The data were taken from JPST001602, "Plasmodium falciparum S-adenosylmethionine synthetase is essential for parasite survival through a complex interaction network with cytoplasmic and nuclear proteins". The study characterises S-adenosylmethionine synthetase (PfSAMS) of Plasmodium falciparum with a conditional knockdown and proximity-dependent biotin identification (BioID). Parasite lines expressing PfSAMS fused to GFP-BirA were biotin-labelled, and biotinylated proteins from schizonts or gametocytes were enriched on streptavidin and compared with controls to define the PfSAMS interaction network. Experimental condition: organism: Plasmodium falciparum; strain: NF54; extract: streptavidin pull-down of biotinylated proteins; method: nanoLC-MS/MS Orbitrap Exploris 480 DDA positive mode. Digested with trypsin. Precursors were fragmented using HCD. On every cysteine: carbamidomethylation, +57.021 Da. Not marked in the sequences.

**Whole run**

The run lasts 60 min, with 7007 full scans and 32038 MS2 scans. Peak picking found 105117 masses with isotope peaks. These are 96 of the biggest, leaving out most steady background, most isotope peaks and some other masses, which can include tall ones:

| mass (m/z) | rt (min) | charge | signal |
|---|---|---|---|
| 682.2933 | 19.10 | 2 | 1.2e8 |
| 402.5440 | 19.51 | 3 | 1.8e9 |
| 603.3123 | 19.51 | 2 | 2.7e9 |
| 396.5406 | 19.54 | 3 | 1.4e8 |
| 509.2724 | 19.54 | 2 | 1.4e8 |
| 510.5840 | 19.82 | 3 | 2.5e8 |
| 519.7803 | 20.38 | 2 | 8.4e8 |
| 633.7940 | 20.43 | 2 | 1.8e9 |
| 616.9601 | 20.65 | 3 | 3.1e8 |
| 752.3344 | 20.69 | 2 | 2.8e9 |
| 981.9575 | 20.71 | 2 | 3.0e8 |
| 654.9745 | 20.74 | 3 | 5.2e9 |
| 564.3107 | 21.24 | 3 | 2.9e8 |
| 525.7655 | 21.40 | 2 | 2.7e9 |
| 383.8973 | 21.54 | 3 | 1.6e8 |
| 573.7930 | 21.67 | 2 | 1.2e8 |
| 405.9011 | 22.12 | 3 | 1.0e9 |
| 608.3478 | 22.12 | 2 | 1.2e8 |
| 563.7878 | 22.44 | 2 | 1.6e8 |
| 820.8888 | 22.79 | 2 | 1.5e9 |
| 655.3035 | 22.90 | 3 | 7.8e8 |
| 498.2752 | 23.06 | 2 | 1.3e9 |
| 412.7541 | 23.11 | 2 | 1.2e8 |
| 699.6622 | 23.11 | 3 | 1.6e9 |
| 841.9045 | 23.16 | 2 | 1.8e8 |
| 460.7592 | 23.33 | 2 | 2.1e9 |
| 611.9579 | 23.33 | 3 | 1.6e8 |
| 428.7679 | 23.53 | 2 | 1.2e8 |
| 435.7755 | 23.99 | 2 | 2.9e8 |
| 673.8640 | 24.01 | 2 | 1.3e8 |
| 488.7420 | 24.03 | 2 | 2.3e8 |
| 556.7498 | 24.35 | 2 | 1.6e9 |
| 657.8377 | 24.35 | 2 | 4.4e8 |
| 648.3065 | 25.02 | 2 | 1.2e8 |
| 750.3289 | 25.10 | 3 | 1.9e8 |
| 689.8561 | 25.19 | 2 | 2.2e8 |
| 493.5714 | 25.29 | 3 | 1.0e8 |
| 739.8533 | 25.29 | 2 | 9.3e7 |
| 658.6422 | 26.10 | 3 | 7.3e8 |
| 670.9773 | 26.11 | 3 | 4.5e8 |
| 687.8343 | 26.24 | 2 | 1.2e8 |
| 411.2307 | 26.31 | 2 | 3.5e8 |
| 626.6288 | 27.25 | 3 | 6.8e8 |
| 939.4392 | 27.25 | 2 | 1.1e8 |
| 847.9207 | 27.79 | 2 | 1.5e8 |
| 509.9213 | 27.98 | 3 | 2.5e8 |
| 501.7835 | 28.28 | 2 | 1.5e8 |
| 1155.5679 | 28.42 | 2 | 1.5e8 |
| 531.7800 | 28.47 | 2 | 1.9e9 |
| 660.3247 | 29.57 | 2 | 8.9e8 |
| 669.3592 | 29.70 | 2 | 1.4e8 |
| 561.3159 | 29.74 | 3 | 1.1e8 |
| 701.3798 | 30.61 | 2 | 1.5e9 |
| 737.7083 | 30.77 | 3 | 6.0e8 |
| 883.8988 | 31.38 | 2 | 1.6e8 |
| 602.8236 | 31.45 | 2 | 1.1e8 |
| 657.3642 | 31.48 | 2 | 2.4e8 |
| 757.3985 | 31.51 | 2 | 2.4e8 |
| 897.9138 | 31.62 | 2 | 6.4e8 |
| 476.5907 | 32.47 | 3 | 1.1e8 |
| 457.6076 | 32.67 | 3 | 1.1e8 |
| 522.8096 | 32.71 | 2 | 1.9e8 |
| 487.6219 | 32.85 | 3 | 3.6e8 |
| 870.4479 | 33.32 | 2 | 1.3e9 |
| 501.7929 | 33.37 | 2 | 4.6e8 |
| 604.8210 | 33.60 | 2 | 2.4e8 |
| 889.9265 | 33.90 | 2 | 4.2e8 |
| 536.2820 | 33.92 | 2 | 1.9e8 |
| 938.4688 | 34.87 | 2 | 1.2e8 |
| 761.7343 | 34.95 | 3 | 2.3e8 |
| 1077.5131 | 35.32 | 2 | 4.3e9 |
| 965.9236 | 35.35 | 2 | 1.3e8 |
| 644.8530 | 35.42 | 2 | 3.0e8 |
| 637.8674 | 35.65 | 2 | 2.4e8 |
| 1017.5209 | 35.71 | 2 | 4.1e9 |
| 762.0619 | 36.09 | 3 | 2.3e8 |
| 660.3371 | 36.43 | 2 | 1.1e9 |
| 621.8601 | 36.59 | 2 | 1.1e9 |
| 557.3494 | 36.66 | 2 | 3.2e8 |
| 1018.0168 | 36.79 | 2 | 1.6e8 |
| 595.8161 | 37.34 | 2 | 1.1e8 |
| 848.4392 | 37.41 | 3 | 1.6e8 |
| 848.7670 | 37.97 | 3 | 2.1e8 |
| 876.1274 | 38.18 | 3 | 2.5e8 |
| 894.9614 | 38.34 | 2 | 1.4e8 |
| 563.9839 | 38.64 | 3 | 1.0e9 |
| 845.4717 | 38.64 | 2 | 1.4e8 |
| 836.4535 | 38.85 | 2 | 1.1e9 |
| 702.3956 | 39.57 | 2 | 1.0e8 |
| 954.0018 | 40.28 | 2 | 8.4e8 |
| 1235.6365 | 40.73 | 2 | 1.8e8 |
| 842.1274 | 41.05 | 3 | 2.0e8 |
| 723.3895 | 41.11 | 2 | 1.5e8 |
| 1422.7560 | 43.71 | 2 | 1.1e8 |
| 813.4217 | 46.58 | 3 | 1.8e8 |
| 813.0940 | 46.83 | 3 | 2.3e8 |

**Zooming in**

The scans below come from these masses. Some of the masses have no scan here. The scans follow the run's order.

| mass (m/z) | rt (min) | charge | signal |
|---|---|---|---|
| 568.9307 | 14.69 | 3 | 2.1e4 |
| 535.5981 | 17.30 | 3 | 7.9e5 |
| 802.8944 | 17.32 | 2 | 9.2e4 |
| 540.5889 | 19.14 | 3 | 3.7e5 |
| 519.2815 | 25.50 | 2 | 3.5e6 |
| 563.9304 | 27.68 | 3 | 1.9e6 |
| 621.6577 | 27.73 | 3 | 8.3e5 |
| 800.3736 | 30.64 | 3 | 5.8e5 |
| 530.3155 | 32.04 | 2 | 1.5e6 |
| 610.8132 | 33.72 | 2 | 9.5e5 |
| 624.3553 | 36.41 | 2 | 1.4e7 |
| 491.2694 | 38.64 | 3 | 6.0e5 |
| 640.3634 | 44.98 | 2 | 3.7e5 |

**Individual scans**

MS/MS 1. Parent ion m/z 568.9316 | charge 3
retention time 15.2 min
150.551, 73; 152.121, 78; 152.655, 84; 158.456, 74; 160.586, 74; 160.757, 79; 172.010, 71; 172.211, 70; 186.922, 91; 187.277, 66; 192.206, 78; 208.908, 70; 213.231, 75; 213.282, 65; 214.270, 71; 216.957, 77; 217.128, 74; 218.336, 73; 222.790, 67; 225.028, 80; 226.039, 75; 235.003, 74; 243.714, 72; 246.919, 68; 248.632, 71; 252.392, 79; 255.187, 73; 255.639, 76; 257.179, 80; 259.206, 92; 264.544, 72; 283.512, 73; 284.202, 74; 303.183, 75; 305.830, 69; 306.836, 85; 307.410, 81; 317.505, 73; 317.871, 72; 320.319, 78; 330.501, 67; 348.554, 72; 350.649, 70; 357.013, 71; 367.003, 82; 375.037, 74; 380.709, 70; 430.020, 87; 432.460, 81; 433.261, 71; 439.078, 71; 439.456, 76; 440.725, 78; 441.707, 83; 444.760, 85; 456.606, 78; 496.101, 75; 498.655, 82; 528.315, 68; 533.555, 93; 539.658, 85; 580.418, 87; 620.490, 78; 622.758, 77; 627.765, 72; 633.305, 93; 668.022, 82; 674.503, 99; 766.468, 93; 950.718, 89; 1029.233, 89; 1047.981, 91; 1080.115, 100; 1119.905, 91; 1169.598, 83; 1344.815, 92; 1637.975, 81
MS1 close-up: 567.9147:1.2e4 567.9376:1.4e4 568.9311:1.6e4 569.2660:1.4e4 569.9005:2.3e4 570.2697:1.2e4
Ions assigned: no assignments
Peptide matches: no confident match

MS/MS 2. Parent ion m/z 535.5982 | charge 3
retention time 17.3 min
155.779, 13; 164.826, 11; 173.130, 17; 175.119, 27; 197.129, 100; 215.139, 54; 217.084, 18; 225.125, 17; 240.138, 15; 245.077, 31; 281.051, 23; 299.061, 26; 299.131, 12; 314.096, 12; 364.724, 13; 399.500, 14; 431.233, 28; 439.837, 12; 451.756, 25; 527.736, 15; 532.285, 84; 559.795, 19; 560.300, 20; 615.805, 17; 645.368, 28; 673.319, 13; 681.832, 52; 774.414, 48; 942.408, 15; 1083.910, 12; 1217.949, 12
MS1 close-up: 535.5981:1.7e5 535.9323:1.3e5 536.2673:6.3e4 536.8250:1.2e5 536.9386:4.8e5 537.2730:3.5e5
Ions assigned: y4 at 532.29, a2 at 215.14, y11^2 at 681.83, y6 at 774.41, int. DE at 245.08, y5 at 645.37, y3 at 431.23, y1 at 175.12, y7^2 at 451.76, y9^2 13C at 560.30, y9^2 at 559.80, int. ES at 217.08, y10-NH3^2 at 615.81, b2-H2O at 225.13, b8-H2O at 942.41, y11-NH3^2 at 673.32
Peptide matches:
* EIDESEKEITQQR | 99%

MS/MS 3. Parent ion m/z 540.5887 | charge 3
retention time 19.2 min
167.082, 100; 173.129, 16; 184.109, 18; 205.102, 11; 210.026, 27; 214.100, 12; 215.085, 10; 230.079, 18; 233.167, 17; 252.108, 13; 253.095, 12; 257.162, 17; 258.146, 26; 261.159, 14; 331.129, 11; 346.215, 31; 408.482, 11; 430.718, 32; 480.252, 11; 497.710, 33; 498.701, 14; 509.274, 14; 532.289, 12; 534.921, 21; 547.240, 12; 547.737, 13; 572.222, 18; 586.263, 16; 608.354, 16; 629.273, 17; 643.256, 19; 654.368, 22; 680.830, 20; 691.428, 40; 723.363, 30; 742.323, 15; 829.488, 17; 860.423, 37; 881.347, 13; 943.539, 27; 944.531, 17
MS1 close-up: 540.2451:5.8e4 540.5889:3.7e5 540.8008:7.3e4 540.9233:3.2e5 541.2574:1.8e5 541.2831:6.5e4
Ions assigned: y7 at 860.42, b9-H2O^2 at 497.71, y7^2 at 430.72, y3 at 346.22, y6 at 723.36, y2-NH3 at 258.15, p-NH3^3 at 534.92, y12^2 at 680.83, b6-H2O at 643.26, b5-H2O at 572.22, int. ND at 230.08, b11-NH3^2 at 629.27, y2-H2O at 257.16, b7-H2O at 742.32, y4 at 509.27, b10-NH3^2 at 547.74, b10-H2O^2 at 547.24, int. HD at 253.10, y8^2 at 480.25
Peptide matches:
* QMTNDAVHDVYAQK | 90%

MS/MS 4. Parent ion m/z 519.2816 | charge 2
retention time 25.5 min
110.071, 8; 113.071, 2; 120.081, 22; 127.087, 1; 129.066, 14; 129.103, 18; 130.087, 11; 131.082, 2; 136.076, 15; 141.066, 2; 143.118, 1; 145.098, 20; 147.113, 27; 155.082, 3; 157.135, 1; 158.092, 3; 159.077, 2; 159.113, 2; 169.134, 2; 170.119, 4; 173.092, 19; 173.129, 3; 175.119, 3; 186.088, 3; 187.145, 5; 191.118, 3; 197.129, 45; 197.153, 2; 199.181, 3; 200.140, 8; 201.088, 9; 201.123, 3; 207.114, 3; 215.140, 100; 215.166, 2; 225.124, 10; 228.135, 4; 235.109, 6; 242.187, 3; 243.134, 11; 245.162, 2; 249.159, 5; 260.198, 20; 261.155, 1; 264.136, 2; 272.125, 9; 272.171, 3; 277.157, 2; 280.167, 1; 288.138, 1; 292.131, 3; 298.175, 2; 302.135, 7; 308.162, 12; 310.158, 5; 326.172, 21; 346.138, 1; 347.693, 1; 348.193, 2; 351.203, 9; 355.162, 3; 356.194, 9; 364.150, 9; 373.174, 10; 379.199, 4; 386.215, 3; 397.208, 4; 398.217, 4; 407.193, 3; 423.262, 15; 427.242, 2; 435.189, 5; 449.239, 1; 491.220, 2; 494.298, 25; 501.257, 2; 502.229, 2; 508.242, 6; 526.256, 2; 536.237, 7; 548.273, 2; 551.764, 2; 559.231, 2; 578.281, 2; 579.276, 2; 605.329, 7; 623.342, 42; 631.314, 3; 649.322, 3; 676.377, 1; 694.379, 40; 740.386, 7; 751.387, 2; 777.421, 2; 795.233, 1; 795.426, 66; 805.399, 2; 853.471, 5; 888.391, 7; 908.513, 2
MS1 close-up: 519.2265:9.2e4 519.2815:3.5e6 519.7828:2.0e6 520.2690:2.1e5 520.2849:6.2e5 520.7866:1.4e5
Ions assigned: a2 at 215.14, y7 at 795.43, y5 at 623.34, y6 at 694.38, y1 at 147.11, y4 at 494.30, b3-H2O at 326.17, y2 at 260.20, int. TA-CO at 145.10, int. TA at 173.09, y1-H2O at 129.10, imm Y at 136.08, y3 at 423.26, b2 at 243.13, y1-NH3 at 130.09, b2-H2O at 225.12, int. TAEA at 373.17, int. AEA at 272.13, int. AE at 201.09, int. EAY at 364.15, int. TAE at 302.14, y5-H2O at 605.33, int. AY at 235.11, int. AEAY at 435.19, int. YL-CO at 249.16, b4-H2O at 397.21, y7^2 at 398.22, int. AY-CO at 207.11, int. TA-H2O at 155.08, y2-H2O at 242.19, y8 at 908.51, int. AYL at 348.19, y7-H2O at 777.42, b5-H2O at 526.26, int. YL at 277.16, int. EAY-H2O at 346.14, y6^2 at 347.69
Peptide matches:
* EITAEAYLK | 99%

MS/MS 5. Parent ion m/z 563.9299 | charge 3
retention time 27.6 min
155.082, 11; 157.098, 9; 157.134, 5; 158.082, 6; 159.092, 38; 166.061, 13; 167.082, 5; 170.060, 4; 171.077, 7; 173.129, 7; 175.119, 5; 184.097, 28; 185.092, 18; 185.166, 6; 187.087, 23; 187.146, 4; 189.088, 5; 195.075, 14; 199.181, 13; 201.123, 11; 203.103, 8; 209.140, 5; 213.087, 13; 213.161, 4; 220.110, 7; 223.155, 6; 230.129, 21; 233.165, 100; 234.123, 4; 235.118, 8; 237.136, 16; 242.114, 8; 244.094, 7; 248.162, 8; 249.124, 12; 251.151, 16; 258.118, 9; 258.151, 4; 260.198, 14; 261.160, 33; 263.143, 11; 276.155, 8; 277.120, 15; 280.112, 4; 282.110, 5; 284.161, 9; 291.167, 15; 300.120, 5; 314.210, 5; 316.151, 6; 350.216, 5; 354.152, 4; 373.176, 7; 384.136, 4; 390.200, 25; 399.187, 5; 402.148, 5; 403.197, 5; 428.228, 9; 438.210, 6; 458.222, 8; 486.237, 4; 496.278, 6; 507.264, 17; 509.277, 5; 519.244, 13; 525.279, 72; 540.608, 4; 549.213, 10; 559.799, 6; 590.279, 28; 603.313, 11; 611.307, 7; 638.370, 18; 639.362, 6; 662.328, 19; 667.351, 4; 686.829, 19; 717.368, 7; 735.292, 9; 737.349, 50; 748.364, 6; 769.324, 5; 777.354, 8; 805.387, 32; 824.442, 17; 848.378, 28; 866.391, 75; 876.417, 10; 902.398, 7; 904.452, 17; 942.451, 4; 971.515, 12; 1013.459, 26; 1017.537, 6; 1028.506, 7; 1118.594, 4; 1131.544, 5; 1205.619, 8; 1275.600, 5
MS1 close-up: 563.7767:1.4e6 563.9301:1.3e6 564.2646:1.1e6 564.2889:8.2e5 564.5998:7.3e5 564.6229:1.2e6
Ions assigned: y5 at 525.28, imm W at 159.09, y12^2 at 686.83, y6 at 638.37, y7 at 824.44, y5-H2O at 507.26, y3 at 291.17, b2-H2O at 213.09, y8 at 971.52, y5^2 at 263.14, int. PGSCF at 549.21, int. PGSCFW at 735.29, y4 at 428.23, int. SPG at 242.11, y12^3 at 458.22, a2 at 203.10, b3-H2O at 300.12, y9 at 1131.54, int. PGSC at 402.15, y11 at 1275.60
Peptide matches:
* ETSPGSCFWLPHGSK | 99%
Further peaks fit a co-eluting peptide: LFEFAENEK, 2+, precursor 563.78. Ions: b2 at 261.16, y2 at 276.16, y3 at 390.20, y4 at 519.24, y5 at 590.28, b6 at 737.35, y7 at 866.39, y8 at 1013.46

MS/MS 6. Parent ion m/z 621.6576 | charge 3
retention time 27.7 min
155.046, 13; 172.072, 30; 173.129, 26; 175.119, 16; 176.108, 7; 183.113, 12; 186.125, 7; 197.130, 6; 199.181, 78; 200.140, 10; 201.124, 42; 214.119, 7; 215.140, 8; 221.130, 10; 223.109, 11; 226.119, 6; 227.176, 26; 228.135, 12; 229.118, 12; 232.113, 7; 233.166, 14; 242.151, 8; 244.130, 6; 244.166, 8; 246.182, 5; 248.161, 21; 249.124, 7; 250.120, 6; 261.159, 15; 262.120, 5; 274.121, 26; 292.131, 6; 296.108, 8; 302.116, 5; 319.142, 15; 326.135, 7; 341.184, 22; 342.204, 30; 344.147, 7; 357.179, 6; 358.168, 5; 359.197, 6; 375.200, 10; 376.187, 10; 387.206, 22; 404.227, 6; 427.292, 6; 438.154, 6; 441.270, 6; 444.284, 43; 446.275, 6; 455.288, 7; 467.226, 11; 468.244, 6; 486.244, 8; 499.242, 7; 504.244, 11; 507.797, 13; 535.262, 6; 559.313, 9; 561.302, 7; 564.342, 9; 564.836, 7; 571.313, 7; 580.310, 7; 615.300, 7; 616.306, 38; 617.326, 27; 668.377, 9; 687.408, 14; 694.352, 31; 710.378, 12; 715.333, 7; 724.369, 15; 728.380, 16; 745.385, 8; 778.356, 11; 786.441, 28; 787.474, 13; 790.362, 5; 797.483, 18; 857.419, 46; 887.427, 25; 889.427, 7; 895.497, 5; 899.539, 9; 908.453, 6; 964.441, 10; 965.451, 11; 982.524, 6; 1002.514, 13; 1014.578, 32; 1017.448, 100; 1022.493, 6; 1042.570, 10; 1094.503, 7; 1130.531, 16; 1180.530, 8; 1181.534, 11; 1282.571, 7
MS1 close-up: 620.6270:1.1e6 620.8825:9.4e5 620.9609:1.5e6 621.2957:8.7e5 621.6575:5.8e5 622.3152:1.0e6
Ions assigned: y5 at 617.33, b6 at 728.38, y2 at 261.16, b6-H2O at 710.38, y4 at 504.24, y3 at 375.20, y6 at 745.39, a2 at 215.14, b5 at 615.30, y2-NH3 at 244.13, b4-H2O at 468.24, y8 at 1022.49, y7 at 908.45
Peptide matches:
* ELKDEILNYQIENNK | 90%
Further peaks fit a co-eluting peptide: LLDIVKDPVTK, 2+, precursor 620.88. Ions: b2 at 227.18, y2 at 248.16, b3 at 342.20, y4 at 444.28, b4 at 455.29, y5 at 559.31, y6 at 687.41, b7 at 797.48

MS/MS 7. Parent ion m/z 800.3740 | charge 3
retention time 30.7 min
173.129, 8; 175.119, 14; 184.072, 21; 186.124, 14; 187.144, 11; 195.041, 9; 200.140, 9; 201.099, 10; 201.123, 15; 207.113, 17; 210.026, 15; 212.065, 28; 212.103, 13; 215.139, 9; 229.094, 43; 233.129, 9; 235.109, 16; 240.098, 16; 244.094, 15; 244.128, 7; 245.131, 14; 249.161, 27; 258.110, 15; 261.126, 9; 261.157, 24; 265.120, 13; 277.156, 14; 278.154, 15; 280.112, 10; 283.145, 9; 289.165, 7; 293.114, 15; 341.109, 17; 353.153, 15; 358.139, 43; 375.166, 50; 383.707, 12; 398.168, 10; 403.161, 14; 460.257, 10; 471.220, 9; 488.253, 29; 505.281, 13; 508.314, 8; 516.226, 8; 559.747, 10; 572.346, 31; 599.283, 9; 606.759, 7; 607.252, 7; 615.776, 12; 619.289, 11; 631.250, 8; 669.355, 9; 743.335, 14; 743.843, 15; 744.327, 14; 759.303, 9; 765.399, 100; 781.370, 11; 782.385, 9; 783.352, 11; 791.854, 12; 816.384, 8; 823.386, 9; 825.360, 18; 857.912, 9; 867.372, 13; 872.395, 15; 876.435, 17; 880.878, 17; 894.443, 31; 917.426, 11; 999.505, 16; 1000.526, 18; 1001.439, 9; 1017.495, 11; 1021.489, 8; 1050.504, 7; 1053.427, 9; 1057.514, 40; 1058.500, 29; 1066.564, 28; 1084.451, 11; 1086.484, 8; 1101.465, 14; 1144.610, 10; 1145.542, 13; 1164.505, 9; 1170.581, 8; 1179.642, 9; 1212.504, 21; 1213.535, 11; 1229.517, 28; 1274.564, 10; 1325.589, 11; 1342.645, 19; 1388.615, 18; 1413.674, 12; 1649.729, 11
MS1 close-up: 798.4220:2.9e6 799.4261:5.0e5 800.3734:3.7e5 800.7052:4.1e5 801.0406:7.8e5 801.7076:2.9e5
Ions assigned: y6 at 765.40, int. PYN at 375.17, b2 at 229.09, b3 at 358.14, y8 at 1057.51, y7 at 894.44, y4-NH3 at 488.25, b2-NH3 at 212.07, b10 at 1229.52, b10-NH3 at 1212.50, b3-NH3 at 341.11, y7-H2O at 876.44, y2 at 278.15, b9 at 1101.47, b12-H2O^2 at 744.33, y4 at 505.28, y11 at 1413.67, b11-NH3 at 1325.59, int. PYNIM at 619.29, a2 at 201.10, b4 at 471.22, y2-NH3 at 261.13, y9 at 1170.58, y16^2 at 1021.49
Peptide matches:
* NNEITNHYDQIYEPYNIMK | 99%

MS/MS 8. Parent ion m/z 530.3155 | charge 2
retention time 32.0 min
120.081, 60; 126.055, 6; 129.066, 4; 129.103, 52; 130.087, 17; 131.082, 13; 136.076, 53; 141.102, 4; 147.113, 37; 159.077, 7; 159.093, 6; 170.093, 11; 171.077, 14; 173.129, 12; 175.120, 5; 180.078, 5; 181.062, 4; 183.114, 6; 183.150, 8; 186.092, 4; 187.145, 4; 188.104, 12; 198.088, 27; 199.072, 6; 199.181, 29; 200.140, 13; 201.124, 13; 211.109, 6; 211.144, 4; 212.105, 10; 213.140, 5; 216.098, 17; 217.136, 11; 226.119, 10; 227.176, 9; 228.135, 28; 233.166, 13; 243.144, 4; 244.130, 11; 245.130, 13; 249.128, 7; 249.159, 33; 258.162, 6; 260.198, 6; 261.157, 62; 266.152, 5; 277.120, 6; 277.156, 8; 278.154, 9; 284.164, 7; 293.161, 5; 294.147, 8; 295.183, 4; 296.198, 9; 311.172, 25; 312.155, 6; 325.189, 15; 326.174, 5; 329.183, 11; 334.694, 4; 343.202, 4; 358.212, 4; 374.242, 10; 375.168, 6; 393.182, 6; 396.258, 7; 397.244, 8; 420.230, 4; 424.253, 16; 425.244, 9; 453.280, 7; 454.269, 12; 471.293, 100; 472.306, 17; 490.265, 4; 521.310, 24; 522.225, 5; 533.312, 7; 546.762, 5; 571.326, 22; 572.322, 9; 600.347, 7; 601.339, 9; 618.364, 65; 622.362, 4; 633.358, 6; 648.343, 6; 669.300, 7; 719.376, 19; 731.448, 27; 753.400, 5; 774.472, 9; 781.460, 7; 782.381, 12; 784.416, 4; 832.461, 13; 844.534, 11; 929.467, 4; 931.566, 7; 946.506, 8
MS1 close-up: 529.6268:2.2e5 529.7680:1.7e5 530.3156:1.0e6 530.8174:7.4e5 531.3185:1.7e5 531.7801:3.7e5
Ions assigned: y4 at 471.29, y5 at 618.36, y2 at 261.16, imm F at 120.08, y1-H2O at 129.10, y1 at 147.11, int. II-CO at 199.18, int. LN at 228.14, y6 at 731.45, b2-H2O at 198.09, b3-H2O at 311.17, p-H2O^2 at 521.31, b5-H2O at 571.33, y1-NH3 at 130.09, b2 at 216.10, b4-H2O at 424.25, int. PLN at 325.19, int. LN-CO at 200.14, int. SI at 201.12, int. FP at 245.13, a2 at 188.10, int. SI-CO at 173.13, y4-NH3 at 454.27, int. FP-CO at 217.14, b3 at 329.18, y2-NH3 at 244.13, y7 at 844.53, y3 at 374.24, b4-NH3 at 425.24, int. II at 227.18, y5-NH3 at 601.34, int. PL-CO at 183.15, b7-H2O at 781.46, y8 at 931.57, y4-H2O at 453.28, b3-NH3 at 312.16, int. SI-H2O at 183.11, b2-NH3 at 199.07, int. PL at 211.14, int. IFP at 358.21, y2-H2O at 243.14
Peptide matches:
* QSIIFPLNK | 99%

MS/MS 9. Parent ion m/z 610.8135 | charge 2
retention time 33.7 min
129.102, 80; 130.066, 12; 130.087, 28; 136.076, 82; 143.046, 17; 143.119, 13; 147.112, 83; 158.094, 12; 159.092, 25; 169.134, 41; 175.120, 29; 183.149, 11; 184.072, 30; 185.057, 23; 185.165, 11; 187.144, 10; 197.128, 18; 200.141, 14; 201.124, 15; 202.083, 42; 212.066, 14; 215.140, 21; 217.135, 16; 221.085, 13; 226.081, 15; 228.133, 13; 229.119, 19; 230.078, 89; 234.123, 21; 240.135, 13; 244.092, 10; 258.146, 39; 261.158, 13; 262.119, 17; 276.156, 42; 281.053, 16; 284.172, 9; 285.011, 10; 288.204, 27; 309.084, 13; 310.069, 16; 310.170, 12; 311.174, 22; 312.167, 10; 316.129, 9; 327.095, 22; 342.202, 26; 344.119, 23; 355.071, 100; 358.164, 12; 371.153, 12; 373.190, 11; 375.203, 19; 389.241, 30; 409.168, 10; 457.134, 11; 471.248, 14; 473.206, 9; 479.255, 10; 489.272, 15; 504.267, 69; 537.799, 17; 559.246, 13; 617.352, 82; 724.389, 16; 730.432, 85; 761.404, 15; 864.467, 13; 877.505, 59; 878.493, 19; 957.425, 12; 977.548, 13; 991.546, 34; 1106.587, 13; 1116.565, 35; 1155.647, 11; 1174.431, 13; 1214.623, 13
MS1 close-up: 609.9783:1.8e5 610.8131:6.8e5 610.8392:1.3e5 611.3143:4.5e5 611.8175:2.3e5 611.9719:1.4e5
Ions assigned: b2 at 230.08, y6 at 730.43, y1 at 147.11, y5 at 617.35, y1-H2O at 129.10, y4 at 504.27, y7 at 877.51, a2 at 202.08, y2 at 276.16, y2-H2O at 258.15, y8 at 991.55, y3 at 389.24, y1-NH3 at 130.09, int. LLD at 342.20, b3 at 344.12, b3-NH3 at 327.10, int. NFL at 375.20, int. FLLD at 489.27, int. LDIE at 471.25, b2-H2O at 212.07, int. DIE at 358.16, a3 at 316.13
Peptide matches:
* NDNFLLDIEK | 99%

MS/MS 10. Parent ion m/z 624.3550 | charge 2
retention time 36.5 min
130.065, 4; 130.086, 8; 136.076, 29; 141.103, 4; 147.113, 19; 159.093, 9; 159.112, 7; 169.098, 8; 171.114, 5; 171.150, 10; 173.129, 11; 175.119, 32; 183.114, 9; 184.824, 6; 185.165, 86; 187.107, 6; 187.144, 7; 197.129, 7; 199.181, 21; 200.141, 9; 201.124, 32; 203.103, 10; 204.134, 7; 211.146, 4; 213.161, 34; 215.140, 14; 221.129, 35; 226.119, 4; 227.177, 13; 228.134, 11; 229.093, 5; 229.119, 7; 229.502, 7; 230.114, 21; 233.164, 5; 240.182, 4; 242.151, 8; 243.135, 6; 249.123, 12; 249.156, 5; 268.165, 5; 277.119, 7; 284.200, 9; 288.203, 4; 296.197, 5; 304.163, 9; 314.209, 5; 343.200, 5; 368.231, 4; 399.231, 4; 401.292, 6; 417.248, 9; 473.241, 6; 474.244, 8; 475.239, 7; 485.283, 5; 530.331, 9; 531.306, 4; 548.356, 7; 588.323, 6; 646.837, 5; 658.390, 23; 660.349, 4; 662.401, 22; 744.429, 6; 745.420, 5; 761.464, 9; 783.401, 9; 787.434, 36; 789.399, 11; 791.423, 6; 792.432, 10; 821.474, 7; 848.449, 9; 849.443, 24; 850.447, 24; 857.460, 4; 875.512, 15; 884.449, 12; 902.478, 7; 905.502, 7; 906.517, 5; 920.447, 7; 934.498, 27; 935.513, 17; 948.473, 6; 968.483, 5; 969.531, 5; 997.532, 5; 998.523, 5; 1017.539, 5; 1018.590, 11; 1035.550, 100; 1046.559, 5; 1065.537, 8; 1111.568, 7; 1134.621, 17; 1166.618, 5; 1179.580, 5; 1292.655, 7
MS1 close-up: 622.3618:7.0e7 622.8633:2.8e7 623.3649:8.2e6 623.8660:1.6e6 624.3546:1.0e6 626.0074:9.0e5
Ions assigned: y8 at 1035.55, a2 at 185.17, y6 at 787.43, b2 at 213.16, y1 at 175.12, y7 at 934.50, y5 at 658.39, y9 at 1134.62, y4 at 530.33, y3 at 417.25, y2 at 304.16, b3 at 314.21, b3-H2O at 296.20, y8-H2O at 1017.54
Peptide matches:
* IVTFEQILER | 99%
Further peaks fit a co-eluting peptide: TELRPGETLNVNFLLR, 3+, precursor 624.68. Ions: y2 at 288.20, y3 at 401.29, y4 at 548.36, y5 at 662.40, b7 at 783.40, y7 at 875.51, b8 at 884.45, b9 at 997.53

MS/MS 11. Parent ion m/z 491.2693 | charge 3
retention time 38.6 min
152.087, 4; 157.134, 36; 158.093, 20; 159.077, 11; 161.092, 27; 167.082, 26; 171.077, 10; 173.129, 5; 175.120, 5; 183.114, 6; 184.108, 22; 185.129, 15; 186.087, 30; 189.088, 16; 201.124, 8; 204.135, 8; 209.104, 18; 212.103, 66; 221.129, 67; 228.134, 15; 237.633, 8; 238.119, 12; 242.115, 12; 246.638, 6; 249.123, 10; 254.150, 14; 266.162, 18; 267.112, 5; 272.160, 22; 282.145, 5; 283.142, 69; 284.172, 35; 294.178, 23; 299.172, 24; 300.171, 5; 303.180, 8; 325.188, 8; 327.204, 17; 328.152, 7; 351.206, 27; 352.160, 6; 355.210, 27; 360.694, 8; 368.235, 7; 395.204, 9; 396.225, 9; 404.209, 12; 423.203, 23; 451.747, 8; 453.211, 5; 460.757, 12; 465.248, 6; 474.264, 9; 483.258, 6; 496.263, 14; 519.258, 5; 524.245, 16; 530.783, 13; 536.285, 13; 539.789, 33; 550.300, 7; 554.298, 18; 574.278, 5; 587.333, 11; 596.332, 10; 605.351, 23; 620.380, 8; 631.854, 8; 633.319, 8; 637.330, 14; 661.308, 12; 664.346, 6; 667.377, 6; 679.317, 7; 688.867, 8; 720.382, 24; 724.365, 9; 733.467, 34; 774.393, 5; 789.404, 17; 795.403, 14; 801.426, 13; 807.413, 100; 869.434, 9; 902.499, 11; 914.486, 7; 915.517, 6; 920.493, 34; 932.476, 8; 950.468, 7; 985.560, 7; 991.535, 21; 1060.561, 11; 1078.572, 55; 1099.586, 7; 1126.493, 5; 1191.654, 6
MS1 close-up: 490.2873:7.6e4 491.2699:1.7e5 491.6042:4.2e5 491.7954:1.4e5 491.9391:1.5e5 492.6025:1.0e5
Ions assigned: y3 at 351.21, a2 at 161.09, b2 at 189.09, y7 at 801.43, b3-H2O at 242.12, b2-H2O at 171.08, y2 at 204.14, y9 at 985.56, y10^2 at 550.30, y10 at 1099.59
Peptide matches:
* TSAINALAHELFGK | 90%

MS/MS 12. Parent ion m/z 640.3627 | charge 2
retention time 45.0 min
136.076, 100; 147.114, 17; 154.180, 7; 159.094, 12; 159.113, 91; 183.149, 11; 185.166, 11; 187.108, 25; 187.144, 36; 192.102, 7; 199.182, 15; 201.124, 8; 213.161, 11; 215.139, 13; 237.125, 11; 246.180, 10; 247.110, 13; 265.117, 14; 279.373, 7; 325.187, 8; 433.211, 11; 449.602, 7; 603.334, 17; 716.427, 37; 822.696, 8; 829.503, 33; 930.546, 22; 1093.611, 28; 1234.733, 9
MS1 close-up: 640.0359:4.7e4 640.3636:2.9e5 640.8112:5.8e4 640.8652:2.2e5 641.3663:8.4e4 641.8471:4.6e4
Ions assigned: imm Y at 136.08, a2 at 159.11, y6 at 716.43, int. TI-CO at 187.14, y7 at 829.50, y9 at 1093.61, b2 at 187.11, y8 at 930.55, y5 at 603.33, y1 at 147.11, int. YT at 265.12, int. TI at 215.14, int. YT-H2O at 247.11, b4-H2O at 433.21, int. LV at 213.16, int. YT-CO at 237.13, int. LV-CO at 185.17, y2 at 246.18
Peptide matches:
* SVYTILEDLVK | 99%

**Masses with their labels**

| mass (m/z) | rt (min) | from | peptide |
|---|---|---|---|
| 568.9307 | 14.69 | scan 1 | no label |
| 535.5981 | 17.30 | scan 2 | EIDESEKEITQQR |
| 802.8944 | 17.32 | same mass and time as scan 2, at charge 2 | EIDESEKEITQQR |
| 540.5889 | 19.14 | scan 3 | QMTNDAVHDVYAQK |
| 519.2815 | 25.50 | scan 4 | EITAEAYLK |
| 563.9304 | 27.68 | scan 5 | ETSPGSCFWLPHGSK |
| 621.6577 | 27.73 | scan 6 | ELKDEILNYQIENNK |
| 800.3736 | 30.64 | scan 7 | NNEITNHYDQIYEPYNIMK |
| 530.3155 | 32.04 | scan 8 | QSIIFPLNK |
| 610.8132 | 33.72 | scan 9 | NDNFLLDIEK |
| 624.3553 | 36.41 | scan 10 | IVTFEQILER |
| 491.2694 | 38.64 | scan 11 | TSAINALAHELFGK |
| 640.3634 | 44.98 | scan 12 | SVYTILEDLVK |